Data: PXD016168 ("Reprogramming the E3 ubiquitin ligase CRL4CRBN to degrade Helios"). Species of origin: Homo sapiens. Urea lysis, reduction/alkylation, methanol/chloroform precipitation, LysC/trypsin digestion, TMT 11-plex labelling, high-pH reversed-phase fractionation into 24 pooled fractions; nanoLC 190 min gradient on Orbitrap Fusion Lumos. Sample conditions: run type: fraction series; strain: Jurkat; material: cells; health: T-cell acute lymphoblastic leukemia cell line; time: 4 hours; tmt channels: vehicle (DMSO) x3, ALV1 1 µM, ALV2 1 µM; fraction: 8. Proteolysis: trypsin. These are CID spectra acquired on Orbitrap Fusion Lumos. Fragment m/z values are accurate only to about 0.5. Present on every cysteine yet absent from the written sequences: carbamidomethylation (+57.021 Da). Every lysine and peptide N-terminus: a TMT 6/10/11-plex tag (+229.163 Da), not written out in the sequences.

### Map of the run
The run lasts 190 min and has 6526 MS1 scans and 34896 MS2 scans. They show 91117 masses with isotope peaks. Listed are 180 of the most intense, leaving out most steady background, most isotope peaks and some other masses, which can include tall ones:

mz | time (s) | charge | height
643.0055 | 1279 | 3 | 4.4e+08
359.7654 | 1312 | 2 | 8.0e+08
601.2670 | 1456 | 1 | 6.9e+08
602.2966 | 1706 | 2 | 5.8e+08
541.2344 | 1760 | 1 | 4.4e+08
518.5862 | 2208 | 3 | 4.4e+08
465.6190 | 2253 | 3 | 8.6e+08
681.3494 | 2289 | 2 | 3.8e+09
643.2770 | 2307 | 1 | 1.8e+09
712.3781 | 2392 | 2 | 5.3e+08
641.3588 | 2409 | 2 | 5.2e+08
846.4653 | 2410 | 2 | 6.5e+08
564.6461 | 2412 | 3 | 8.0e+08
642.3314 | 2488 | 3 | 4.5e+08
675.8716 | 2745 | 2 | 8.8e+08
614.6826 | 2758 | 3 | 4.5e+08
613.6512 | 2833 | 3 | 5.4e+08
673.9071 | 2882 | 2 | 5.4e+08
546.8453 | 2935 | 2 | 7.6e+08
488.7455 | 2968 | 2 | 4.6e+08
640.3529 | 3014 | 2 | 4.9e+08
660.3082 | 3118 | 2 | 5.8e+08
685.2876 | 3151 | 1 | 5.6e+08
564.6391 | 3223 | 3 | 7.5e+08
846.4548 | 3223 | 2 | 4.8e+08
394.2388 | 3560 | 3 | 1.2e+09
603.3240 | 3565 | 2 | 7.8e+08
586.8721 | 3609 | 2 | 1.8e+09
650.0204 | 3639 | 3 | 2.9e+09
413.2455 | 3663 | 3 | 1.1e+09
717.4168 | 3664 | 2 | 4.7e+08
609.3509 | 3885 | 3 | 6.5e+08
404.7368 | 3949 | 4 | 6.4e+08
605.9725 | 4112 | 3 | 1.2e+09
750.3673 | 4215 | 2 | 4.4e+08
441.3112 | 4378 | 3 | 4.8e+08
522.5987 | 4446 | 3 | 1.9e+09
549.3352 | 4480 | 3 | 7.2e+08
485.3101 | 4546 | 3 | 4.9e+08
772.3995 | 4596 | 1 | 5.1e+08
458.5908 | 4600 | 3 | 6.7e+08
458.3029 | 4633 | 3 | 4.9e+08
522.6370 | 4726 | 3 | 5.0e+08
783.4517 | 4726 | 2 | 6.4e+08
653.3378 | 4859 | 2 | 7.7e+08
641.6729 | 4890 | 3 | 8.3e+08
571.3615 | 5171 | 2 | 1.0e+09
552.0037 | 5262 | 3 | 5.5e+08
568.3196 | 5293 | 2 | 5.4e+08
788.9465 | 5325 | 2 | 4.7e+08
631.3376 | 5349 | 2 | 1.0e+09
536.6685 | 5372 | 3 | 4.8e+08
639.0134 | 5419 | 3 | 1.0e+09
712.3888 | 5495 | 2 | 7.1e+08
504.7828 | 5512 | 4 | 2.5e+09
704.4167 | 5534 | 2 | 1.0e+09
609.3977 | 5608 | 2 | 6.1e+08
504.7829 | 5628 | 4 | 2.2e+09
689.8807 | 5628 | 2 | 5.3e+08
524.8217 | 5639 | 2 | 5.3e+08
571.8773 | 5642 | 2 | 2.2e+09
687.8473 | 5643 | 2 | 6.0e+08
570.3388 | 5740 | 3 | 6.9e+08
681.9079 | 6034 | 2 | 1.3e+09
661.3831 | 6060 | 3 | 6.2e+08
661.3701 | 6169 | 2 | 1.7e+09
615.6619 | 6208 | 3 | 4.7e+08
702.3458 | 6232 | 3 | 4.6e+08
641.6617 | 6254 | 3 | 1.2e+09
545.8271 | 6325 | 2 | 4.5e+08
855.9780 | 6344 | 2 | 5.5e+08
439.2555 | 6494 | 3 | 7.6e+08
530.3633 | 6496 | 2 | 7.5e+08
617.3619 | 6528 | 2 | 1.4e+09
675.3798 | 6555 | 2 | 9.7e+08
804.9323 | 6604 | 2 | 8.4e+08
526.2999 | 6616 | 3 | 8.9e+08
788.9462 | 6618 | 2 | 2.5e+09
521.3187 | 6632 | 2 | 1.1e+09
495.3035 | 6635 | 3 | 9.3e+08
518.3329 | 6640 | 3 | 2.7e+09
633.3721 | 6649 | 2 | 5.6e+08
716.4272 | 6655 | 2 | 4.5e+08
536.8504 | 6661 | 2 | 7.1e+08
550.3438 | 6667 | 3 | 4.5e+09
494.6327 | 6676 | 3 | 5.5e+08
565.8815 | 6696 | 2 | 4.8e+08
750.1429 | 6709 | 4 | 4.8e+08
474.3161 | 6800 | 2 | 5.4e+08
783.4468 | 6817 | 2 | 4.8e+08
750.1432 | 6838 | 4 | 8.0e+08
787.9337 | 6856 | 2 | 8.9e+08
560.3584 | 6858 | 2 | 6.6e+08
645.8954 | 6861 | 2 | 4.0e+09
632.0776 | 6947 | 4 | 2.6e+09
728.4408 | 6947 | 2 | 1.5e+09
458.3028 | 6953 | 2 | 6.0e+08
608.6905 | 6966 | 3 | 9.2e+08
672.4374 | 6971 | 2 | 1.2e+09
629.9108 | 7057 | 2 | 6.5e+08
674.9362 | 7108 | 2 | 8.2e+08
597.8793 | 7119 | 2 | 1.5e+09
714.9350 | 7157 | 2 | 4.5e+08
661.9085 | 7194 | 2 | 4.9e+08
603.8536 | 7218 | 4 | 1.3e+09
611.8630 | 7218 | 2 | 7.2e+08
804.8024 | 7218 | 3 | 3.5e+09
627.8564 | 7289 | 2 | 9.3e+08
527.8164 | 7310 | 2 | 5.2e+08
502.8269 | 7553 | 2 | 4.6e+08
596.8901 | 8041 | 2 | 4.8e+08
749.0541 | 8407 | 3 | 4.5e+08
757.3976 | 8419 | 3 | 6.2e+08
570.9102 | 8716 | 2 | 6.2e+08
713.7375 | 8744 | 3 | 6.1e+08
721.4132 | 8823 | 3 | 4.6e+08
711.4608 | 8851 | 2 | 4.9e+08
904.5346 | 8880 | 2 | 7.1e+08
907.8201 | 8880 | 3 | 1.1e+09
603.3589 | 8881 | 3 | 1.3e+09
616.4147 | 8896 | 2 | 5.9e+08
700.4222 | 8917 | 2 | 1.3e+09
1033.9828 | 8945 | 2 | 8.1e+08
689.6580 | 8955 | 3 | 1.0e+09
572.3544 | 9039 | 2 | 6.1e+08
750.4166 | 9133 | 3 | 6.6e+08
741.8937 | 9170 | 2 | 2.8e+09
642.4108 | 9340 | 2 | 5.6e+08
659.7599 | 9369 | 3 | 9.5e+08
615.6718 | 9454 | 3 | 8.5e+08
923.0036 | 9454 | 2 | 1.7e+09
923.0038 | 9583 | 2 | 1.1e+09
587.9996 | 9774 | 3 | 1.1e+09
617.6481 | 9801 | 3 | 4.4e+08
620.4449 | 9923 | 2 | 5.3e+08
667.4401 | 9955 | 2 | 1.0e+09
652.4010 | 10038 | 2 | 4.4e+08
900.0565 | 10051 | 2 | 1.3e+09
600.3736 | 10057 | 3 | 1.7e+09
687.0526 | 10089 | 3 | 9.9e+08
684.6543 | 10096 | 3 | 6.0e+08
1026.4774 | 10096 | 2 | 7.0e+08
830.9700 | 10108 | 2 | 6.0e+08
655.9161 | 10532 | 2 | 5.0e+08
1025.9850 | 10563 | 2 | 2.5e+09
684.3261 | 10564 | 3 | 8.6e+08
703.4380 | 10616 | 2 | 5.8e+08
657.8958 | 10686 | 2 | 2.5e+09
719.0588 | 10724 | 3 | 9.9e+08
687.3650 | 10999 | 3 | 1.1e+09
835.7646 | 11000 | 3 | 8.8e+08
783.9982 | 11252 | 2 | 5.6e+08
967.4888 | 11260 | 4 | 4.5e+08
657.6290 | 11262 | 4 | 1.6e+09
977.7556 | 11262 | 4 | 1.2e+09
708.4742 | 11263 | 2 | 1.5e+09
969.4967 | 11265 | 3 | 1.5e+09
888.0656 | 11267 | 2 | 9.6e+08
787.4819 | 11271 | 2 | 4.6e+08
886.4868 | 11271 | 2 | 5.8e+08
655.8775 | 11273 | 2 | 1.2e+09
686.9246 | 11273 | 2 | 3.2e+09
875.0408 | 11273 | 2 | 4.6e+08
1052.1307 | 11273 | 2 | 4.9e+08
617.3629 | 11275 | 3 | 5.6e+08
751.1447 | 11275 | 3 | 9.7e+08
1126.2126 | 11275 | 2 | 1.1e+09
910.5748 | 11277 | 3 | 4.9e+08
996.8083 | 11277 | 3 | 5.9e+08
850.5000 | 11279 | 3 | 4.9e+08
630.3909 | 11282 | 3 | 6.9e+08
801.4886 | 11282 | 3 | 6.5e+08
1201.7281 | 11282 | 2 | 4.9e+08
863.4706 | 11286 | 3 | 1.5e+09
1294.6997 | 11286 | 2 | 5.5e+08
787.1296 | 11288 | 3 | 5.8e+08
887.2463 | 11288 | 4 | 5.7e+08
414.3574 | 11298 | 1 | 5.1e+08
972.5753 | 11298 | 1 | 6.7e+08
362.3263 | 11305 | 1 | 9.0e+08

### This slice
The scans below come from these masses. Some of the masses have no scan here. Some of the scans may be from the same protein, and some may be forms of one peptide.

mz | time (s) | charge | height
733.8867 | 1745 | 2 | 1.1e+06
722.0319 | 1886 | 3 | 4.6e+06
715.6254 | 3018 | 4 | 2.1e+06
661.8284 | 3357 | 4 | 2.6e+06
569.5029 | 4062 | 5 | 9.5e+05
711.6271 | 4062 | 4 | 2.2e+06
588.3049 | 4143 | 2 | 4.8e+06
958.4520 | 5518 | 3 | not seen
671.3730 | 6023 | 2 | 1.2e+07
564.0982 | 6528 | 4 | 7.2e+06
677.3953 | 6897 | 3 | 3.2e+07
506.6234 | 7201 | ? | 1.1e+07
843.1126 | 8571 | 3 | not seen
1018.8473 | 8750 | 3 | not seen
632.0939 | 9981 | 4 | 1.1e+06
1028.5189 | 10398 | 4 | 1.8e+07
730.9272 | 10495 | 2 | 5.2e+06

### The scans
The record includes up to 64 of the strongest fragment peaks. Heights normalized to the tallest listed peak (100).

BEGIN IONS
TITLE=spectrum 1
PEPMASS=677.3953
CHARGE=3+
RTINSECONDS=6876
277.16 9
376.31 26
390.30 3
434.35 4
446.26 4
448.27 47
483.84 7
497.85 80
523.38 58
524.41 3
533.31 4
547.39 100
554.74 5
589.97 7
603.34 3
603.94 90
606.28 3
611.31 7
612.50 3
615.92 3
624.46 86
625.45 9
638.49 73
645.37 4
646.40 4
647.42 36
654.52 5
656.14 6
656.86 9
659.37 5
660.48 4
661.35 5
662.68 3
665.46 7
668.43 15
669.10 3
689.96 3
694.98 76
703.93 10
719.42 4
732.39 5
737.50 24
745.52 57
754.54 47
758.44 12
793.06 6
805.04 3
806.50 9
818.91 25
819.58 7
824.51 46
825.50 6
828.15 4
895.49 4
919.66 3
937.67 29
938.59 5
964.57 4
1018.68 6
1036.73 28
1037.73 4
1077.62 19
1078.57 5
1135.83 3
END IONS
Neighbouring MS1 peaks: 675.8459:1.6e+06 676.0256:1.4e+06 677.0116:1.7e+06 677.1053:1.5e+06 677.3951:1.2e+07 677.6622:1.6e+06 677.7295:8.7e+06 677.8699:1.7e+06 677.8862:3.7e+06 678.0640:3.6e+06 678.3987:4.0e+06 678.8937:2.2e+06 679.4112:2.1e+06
Best match: SEPSQHVVLSLTFK
P(correct): 99%
Protein: Selenocysteine-specific elongation factor (EEFSEC, P57772)
Peak identities:
y1: 376.31
b2: 446.26
b6 2+: 448.27
b7 2+: 497.85
y2: 523.38
y2 isotope: 524.41
b8 2+: 547.39
b9 2+: 603.94
y3: 624.46
y3 isotope: 625.45
b10-H2O 2+: 638.49
b10 2+: 647.42
b11-H2O 2+: 694.98
b11 2+: 703.93
y4: 737.50
b12-H2O 2+: 745.52
b12 2+: 754.54
b5: 758.44
y12 2+: 793.06
y5-H2O: 806.50
b13-H2O 2+: 818.91
y5: 824.51
y5 isotope: 825.50
b13 2+: 828.15
b6: 895.49
y6-H2O: 919.66
y6: 937.67
y6 isotope: 938.59
y7-H2O: 1018.68
y7: 1036.73
y7 isotope: 1037.73
y8: 1135.83

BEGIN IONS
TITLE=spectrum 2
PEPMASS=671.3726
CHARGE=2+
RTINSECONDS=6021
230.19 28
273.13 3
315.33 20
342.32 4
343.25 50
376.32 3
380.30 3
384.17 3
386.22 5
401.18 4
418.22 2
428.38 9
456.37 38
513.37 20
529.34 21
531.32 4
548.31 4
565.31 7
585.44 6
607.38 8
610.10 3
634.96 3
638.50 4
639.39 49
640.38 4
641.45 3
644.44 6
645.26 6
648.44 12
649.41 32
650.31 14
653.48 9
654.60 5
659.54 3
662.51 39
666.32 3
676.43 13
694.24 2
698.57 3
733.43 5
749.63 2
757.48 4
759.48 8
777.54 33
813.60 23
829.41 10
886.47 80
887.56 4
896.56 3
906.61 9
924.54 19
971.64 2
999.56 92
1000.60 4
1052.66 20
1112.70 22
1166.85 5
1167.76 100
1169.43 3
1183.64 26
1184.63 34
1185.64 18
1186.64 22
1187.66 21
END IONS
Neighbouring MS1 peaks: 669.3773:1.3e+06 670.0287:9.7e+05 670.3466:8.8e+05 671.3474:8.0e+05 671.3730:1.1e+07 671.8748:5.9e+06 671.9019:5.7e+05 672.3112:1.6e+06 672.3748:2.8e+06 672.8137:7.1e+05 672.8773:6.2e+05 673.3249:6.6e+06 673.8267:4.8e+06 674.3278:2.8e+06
Best match: LIGYTFQDR
P(correct): 99%
Protein: Ribonuclease 3 (DROSHA, Q9NRR4)
Peak identities:
y2-NH3: 273.13
a1: 315.33
b1: 343.25
y3-NH3: 401.18
y3: 418.22
a2: 428.38
b2: 456.37
b3: 513.37
y4-NH3: 548.31
y4: 565.31
a4 or y5-H2O: 648.44
precursor-H2O 2+: 662.51
y5: 666.32
b4: 676.43
b5-H2O: 759.48
b5: 777.54
y6: 829.41
y7: 886.47
y7 isotope: 887.56
a6: 896.56
b6-H2O: 906.61
b6: 924.54
y8: 999.56
y8 isotope: 1000.60
b7: 1052.66
b8: 1167.76

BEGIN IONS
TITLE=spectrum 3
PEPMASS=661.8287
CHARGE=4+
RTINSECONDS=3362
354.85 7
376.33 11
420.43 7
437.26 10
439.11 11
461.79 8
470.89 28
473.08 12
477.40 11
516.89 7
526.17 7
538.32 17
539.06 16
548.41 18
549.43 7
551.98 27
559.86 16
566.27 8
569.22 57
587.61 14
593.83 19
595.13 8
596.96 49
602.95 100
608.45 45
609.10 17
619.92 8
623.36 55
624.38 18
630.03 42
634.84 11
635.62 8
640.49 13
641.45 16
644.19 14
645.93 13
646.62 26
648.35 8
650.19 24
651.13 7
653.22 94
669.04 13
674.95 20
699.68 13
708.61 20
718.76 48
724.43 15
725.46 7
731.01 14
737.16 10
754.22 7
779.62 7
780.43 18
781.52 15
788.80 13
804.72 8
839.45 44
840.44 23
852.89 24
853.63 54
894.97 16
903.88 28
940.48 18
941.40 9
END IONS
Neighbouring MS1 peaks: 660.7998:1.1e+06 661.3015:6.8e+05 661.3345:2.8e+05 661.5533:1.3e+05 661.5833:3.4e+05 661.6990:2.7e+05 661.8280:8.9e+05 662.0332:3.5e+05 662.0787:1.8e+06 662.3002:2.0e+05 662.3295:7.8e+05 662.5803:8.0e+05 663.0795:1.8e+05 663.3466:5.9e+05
Best match: VLHEAEGHIVTCETN[+0.9840]TGEVYR
P(correct): 95%
Protein: Small nuclear ribonucleoprotein Sm D3 (SNRPD3, P62318)
Peak identities:
b4 2+: 354.85
y3: 437.26
b8 2+: 551.98
y4: 566.27
b13 3+: 569.22
b14 3+: 602.95
b9 2+: 608.45
y5: 623.36
y5 isotope: 624.38
b11 2+ or b4: 708.61
y6: 724.43
y6 isotope: 725.46
b12 2+: 788.80
y7: 839.45
b13 2+: 852.89
y8: 940.48
y8 isotope: 941.40

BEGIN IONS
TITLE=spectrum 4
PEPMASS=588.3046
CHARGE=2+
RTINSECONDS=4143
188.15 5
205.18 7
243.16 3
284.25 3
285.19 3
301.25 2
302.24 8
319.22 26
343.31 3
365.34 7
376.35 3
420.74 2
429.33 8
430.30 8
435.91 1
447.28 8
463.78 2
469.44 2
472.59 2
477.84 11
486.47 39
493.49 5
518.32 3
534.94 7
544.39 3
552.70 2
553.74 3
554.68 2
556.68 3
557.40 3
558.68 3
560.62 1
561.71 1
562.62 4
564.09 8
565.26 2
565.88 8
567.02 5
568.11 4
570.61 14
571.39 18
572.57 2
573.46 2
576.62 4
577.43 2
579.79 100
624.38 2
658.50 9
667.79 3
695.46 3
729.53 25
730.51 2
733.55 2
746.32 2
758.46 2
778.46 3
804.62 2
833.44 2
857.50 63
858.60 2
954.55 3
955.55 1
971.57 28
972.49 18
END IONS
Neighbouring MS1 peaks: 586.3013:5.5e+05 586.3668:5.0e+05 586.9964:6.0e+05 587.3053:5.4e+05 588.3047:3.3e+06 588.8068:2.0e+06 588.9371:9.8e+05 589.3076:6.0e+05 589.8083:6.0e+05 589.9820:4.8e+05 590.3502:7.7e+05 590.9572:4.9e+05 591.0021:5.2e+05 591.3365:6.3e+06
Best match: LSNNAQNW
P(correct): 99%
Protein: Bifunctional 3'-phosphoadenosine 5'-phosphosulfate synthase 1 (PAPSS1, O43252)
Peak identities:
y1-NH3: 188.15
y1: 205.18
y2-H2O: 301.25
y2-NH3: 302.24
y2: 319.22
b1: 343.31
y3-H2O: 429.33
y3: 447.28
y4: 518.32
b3: 544.39
precursor-H2O 2+: 579.79
b4: 658.50
b5: 729.53
b5 isotope: 730.51
b6: 857.50
b6 isotope: 858.60
b7-NH3: 954.55
b7-NH3 isotope: 955.55
b7: 971.57
b7 isotope: 972.49

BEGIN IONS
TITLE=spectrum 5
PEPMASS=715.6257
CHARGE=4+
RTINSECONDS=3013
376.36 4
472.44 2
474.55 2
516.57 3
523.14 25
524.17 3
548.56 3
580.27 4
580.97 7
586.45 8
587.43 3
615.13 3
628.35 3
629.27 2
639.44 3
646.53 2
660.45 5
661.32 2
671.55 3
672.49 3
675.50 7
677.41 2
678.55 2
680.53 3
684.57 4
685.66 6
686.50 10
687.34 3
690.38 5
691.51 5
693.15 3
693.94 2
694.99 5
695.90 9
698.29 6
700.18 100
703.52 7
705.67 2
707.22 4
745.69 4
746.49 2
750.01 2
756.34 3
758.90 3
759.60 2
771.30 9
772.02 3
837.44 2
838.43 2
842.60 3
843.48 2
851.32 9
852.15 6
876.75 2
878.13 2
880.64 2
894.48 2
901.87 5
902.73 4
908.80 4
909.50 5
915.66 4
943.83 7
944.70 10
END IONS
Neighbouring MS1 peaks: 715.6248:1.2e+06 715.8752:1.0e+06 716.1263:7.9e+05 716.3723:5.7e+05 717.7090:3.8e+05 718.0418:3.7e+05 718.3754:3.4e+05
Best match: AMEEM[+15.9949]HGQCLGPNDTKPIK
P(correct): 85%
Next best: AM[+15.9949]EEMHGQCLGPNDTKPIK (confidence 15%)
Same sequence; the site is what is uncertain.
Protein: RNA-binding protein 45 (RBM45, Q8IUH3)
Peak identities (top candidate):
y1: 376.36
y5 2+: 523.14
y3: 586.45
y3 isotope: 587.43
b4: 690.38
y10 2+: 771.30
b5: 837.44
y11 2+ or b13 2+: 851.32

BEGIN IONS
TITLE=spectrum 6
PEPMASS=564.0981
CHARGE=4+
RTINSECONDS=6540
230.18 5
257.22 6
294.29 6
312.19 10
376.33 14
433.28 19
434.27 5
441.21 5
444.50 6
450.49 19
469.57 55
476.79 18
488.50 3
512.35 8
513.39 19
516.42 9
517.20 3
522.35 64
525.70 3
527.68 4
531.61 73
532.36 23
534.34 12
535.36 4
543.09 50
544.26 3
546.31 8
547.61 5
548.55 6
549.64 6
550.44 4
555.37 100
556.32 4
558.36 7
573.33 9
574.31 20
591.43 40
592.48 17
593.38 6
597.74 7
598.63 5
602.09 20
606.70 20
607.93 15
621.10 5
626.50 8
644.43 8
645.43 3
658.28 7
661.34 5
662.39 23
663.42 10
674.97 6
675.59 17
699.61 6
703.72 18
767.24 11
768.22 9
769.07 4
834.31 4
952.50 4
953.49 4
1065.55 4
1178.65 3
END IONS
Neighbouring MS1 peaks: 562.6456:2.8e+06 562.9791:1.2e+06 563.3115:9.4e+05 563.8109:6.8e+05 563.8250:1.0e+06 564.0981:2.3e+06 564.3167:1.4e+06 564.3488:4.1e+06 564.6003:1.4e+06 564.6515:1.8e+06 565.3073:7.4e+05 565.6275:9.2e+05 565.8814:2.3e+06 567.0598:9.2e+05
Best match: KPLTLSLHGWAGTGK
P(correct): 99%
Protein: Torsin-1B (TOR1B, O14657)
Peak identities:
b1 2+: 294.29
y1: 376.33
y2: 433.28
y2 isotope: 434.27
b9 3+: 469.57
y3-H2O: 516.42
b10 3+: 531.61
y3: 534.34
y3 isotope: 535.36
b11 3+: 555.37
y4-H2O: 573.33
y4-NH3 or b12 3+: 574.31
y4: 591.43
y4 isotope: 592.48
b7 2+: 606.70
y5-H2O: 644.43
y5: 662.39
y5 isotope: 663.42
b8 2+: 674.97
b9 2+: 703.72

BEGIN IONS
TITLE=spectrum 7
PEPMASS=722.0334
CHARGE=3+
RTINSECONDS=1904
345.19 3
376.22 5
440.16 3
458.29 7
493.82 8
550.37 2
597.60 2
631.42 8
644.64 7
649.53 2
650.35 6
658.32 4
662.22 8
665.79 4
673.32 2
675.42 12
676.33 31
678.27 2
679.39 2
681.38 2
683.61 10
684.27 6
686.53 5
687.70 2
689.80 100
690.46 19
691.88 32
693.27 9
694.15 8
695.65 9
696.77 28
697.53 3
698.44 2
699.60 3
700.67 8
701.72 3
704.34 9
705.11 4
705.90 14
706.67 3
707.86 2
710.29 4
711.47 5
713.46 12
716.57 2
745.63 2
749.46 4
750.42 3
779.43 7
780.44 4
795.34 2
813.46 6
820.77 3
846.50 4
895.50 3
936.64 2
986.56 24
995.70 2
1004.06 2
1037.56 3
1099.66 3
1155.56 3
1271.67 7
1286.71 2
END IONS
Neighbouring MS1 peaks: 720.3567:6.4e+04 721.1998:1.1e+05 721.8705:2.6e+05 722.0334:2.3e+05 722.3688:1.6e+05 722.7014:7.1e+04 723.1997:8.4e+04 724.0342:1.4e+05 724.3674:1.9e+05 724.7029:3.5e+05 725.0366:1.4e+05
Best match: not identified

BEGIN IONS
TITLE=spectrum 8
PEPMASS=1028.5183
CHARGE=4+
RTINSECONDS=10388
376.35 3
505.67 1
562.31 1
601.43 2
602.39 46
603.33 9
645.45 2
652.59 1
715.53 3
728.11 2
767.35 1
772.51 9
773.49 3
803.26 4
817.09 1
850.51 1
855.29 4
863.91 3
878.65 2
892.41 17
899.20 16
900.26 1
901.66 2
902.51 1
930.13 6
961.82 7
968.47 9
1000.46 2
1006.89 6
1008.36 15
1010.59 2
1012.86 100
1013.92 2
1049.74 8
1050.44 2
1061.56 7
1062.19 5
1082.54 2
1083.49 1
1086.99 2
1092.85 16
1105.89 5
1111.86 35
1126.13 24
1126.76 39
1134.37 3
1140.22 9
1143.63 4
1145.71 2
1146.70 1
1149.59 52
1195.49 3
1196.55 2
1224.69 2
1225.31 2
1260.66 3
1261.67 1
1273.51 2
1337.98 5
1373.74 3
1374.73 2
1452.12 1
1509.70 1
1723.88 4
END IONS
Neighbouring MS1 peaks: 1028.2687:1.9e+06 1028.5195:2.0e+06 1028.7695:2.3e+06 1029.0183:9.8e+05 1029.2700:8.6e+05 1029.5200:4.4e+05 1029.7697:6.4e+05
Best match: CSEGSFLLTTFPRPVTVEPM[+15.9949]DQLDDEEGLPEK
P(correct): 90%
Protein: Non-POU domain-containing octamer-binding protein (NONO, Q15233)
Peak identities:
y1: 376.35
y3: 602.39
y3 isotope: 603.33
y4: 715.53
y5: 772.51
y5 isotope: 773.49
b15 2+: 961.82
b17 2+: 1061.56
b18 2+: 1126.13
y8: 1145.71
y8 isotope: 1146.70
y9: 1260.66
y9 isotope: 1261.67
y10: 1373.74
y10 isotope: 1374.73

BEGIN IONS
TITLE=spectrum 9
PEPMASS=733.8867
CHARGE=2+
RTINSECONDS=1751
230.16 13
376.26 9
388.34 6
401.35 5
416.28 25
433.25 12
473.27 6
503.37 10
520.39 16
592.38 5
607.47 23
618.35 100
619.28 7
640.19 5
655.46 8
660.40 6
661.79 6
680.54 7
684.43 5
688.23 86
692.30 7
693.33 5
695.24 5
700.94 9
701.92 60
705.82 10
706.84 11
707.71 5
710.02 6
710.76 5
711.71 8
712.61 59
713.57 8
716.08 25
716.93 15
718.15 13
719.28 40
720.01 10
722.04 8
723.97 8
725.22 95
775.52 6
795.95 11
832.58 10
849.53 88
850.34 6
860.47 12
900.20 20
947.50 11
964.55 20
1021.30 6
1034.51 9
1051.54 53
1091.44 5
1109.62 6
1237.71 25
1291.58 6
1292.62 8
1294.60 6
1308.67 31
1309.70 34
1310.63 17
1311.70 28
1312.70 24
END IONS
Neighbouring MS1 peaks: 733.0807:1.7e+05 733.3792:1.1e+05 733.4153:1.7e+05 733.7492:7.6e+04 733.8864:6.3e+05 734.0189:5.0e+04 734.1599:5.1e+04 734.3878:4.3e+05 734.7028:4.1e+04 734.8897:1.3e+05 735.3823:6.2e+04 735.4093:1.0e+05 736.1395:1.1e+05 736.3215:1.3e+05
Best match: WSDNQSSGK
P(correct): 99%
Protein: Ribonuclease 3 (DROSHA, Q9NRR4)
Peak identities:
y1: 376.26
a1: 388.34
b1: 416.28
y2: 433.25
b2: 503.37
y3: 520.39
y4: 607.47
b3: 618.35
b3 isotope: 619.28
precursor-H2O 2+: 725.22
y6: 849.53
y6 isotope: 850.34
b5: 860.47
b6: 947.50
y7: 964.55
b7: 1034.51
y8: 1051.54
b8: 1091.44

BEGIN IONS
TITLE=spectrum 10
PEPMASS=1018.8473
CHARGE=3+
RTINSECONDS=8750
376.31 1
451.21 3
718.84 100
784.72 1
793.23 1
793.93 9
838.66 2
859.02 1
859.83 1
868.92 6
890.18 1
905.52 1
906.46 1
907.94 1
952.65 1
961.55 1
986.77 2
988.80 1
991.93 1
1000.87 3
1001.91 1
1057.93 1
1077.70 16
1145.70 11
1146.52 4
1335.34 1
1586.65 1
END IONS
Best match: unassigned

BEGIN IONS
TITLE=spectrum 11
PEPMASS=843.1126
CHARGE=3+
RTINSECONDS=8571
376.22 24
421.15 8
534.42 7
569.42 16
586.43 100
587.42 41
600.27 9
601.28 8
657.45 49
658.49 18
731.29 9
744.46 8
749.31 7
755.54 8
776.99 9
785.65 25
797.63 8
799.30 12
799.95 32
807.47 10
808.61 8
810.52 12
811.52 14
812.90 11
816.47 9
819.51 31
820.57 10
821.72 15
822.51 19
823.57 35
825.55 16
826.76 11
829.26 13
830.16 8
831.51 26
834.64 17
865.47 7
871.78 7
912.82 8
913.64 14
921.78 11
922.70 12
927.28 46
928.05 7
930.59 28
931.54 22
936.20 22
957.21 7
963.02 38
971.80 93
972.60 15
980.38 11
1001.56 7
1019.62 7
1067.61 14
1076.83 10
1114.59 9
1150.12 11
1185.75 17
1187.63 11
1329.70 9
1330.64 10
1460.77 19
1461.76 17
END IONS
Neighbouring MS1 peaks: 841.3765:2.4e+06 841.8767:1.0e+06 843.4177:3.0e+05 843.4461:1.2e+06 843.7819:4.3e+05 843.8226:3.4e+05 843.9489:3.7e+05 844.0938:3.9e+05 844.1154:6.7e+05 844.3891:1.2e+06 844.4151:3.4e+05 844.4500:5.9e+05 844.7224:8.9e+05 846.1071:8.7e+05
Best match: PLEGNTCLSQMHSWAPLK
P(correct): 99%
Protein: Sorting nexin-29 (SNX29, Q8TEQ0)
Peak identities:
y1: 376.22
y7 2+: 534.42
b3 or y3-NH3: 569.42
y3: 586.43
y3 isotope: 587.42
y4: 657.45
y4 isotope: 658.49
b12 2+: 799.30
b6-H2O: 823.57
y5-H2O: 825.55
y6-NH3: 913.64
y6: 930.59
b14 2+: 936.20
b15 2+: 971.80
y15 2+: 980.38
b7: 1001.56
y7: 1067.61
b17 2+: 1076.83
b8: 1114.59
b10: 1329.70
b11: 1460.77
b11 isotope: 1461.76

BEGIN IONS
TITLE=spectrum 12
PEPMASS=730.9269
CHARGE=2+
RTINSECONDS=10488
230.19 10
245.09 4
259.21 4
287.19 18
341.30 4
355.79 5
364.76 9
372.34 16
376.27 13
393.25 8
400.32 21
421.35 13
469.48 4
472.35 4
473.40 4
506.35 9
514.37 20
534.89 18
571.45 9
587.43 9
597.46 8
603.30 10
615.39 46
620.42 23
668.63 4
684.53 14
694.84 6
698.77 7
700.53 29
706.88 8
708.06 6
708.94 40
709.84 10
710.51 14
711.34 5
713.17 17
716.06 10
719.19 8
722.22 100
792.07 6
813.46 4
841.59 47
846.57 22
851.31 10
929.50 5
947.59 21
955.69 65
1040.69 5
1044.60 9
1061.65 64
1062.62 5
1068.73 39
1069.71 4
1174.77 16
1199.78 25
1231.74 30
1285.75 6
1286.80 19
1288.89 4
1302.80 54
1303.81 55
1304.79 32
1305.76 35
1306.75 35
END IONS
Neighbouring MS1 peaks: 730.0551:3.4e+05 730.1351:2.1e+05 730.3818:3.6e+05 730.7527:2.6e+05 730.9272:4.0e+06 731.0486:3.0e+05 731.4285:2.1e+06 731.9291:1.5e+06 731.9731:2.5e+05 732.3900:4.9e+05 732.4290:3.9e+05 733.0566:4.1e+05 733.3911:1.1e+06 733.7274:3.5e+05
Best match: GINTLINIMSR
P(correct): 99%
Protein: Ribonuclease 3 (DROSHA, Q9NRR4)
Peak identities:
a1: 259.21
b1: 287.19
a2: 372.34
y3-NH3: 376.27
y3: 393.25
b2: 400.32
y4: 506.35
b3: 514.37
a4: 587.43
b4-H2O: 597.46
y5-NH3: 603.30
b4: 615.39
y5: 620.42
a5: 700.53
b5-H2O: 710.51
b5-H2O isotope: 711.34
precursor-H2O 2+: 722.22
b6: 841.59
y7: 846.57
y8-H2O: 929.50
y8: 947.59
b7: 955.69
a8: 1040.69
y9-NH3: 1044.60
y9: 1061.65
y9 isotope: 1062.62
b8: 1068.73
b8 isotope: 1069.71
y10: 1174.77
b9: 1199.78
b10: 1286.80

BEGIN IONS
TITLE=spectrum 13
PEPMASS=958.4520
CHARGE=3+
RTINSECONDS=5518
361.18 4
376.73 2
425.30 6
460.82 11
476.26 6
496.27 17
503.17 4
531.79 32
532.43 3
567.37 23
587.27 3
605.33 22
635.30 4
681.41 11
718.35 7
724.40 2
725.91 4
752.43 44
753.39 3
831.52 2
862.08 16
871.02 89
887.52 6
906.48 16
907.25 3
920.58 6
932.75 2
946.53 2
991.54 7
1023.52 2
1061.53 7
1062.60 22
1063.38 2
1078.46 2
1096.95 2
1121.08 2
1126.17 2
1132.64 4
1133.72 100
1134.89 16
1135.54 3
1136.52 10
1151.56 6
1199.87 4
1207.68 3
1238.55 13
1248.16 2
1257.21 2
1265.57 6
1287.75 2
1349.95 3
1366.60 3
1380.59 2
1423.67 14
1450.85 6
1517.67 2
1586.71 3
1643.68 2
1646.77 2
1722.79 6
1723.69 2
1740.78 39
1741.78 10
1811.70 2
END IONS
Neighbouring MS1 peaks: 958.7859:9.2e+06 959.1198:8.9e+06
Best match: EGPPAAPAAAAPGYGQSCCLIEDGER
P(correct): 99%
Protein: Histone deacetylase complex subunit SAP30L (SAP30L, Q9HAJ7)
Peak identities:
y3: 361.18
b8 2+: 460.82
y4: 476.26
b10 2+: 531.79
b11 2+ or y9-H2O 2+: 567.37
y5-H2O: 587.27
y5: 605.33
b5: 681.41
y6: 718.35
b14 2+: 725.91
b6: 752.43
b6 isotope: 753.39
b17 2+ or y15-H2O 2+: 862.08
y15 2+: 871.02
y16 2+: 906.48
b8: 920.58
y20 2+: 1061.53
b10: 1062.60
b20 2+: 1078.46
b21-H2O 2+: 1126.17
y22 2+: 1132.64
b11: 1133.72
b11 isotope: 1134.89
y9: 1151.56
y10: 1238.55
b23-H2O 2+: 1248.16
b23 2+: 1257.21
b13: 1287.75
y11: 1366.60
y12: 1423.67
b14: 1450.85
y13: 1586.71
y14: 1643.68
y15: 1740.78
y15 isotope: 1741.78
y16: 1811.70

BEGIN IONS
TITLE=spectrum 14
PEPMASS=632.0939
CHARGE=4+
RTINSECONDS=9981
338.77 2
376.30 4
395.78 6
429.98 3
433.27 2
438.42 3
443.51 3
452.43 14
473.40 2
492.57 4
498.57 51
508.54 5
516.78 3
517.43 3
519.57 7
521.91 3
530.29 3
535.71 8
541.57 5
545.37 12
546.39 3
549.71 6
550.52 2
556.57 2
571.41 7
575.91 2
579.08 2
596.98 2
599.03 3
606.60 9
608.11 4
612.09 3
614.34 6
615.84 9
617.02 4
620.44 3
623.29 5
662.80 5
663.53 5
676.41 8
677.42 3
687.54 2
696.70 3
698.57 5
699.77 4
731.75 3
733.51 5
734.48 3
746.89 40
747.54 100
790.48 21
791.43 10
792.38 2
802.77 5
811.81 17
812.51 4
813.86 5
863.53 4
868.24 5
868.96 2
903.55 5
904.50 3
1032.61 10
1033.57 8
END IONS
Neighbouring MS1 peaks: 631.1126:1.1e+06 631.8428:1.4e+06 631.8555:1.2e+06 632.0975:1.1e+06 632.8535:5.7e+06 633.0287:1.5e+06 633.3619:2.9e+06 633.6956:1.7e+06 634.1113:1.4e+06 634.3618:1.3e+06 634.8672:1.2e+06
Best match: M[+15.9949]DTSIKNQTQ[+0.9840]LNTTWLR
P(correct): 60%
Next best: M[+15.9949]DTSIKNQTQLN[+0.9840]TTWLR (confidence 10%); M[+15.9949]DTSIKNQTQLNTTWLR via the M+1 peak (confidence 10%); DSIMNIEPAILVMHHSMK via the M+1 peak (confidence 10%)
Protein: Pseudouridylate synthase 7 homolog (PUS7, Q96PZ0), if the peptide is right
Peak identities (top candidate):
y7 2+: 452.43
y5: 676.41
y5 isotope: 677.42
b9 2+: 747.54
y6: 790.48
y6 isotope: 791.43
b10 2+: 811.81
y7: 903.55
y7 isotope: 904.50
y8: 1032.61
y8 isotope: 1033.57

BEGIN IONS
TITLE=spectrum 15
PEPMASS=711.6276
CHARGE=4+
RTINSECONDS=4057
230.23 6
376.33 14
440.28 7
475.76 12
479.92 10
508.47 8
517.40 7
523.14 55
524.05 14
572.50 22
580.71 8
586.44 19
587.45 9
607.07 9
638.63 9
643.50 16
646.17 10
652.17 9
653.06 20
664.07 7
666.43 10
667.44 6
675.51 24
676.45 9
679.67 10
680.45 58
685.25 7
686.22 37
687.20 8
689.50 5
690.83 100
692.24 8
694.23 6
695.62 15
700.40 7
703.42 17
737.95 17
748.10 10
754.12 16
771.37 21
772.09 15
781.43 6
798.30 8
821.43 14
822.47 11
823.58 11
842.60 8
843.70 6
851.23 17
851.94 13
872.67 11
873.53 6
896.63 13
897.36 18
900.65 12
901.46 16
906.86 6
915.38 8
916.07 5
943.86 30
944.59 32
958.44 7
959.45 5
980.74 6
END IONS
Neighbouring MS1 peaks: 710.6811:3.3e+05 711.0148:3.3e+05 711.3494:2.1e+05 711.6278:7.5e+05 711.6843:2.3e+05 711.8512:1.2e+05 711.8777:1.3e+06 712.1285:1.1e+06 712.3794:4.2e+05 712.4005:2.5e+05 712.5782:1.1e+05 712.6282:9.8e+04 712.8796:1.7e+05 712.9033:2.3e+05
Against scan 5, this peptide measures about 15.99 Da lighter. Recurring here: scan 5's y1, y3, y5 2+ and y10 2+. Shifted by that mass: scan 5's b5 to 821.43.
Best match: AMEEMHGQCLGPNDTKPIK
P(correct): 99%
Protein: RNA-binding protein 45 (RBM45, Q8IUH3)
Peak identities:
y1: 376.33
b6 2+: 479.92
y5 2+: 523.14
b8 2+: 572.50
y3: 586.44
y3 isotope: 587.45
b9-H2O 2+: 643.50
y8 2+: 686.22
y10 2+: 771.37
b5: 821.43
y11 2+: 851.23
b14 2+: 900.65
y12 2+: 915.38
y4 or y13 2+: 943.86
b6: 958.44
b6 isotope: 959.45

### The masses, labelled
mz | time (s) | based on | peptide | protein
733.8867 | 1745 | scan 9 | WSDNQSSGK | DROSHA
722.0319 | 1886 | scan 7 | unassigned | -
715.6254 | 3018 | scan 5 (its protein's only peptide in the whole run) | AMEEM[+15.9949]HGQCLGPNDTKPIK (site uncertain) | RBM45 (rests on one peptide)
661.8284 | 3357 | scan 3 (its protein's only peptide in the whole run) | VLHEAEGHIVTCETN[+0.9840]TGEVYR | SNRPD3 (rests on one peptide)
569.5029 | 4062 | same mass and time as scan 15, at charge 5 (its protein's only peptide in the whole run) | AMEEMHGQCLGPNDTKPIK | RBM45 (rests on one peptide)
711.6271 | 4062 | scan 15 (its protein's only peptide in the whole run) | AMEEMHGQCLGPNDTKPIK | RBM45 (rests on one peptide)
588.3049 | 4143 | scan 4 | LSNNAQNW | PAPSS1
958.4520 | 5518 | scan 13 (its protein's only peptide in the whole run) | EGPPAAPAAAAPGYGQSCCLIEDGER | SAP30L (rests on one peptide)
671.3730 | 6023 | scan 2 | LIGYTFQDR | DROSHA
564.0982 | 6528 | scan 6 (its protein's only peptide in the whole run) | KPLTLSLHGWAGTGK | TOR1B (rests on one peptide)
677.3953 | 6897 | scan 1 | SEPSQHVVLSLTFK | EEFSEC
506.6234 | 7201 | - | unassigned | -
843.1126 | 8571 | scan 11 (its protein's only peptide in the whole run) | PLEGNTCLSQMHSWAPLK | SNX29 (rests on one peptide)
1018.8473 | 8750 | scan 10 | unassigned | -
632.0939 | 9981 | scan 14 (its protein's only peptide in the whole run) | M[+15.9949]DTSIKNQTQ[+0.9840]LNTTWLR (uncertain) | PUS7, if the peptide is right (rests on one peptide)
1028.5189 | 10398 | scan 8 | CSEGSFLLTTFPRPVTVEPM[+15.9949]DQLDDEEGLPEK | NONO
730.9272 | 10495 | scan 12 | GINTLINIMSR | DROSHA

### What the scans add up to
- Scans 2, 9 and 12: 3 peptides of Ribonuclease 3 (DROSHA, Q9NRR4). These scans cover residues 372-380, 882-890 and 941-951 of its 1374 residues.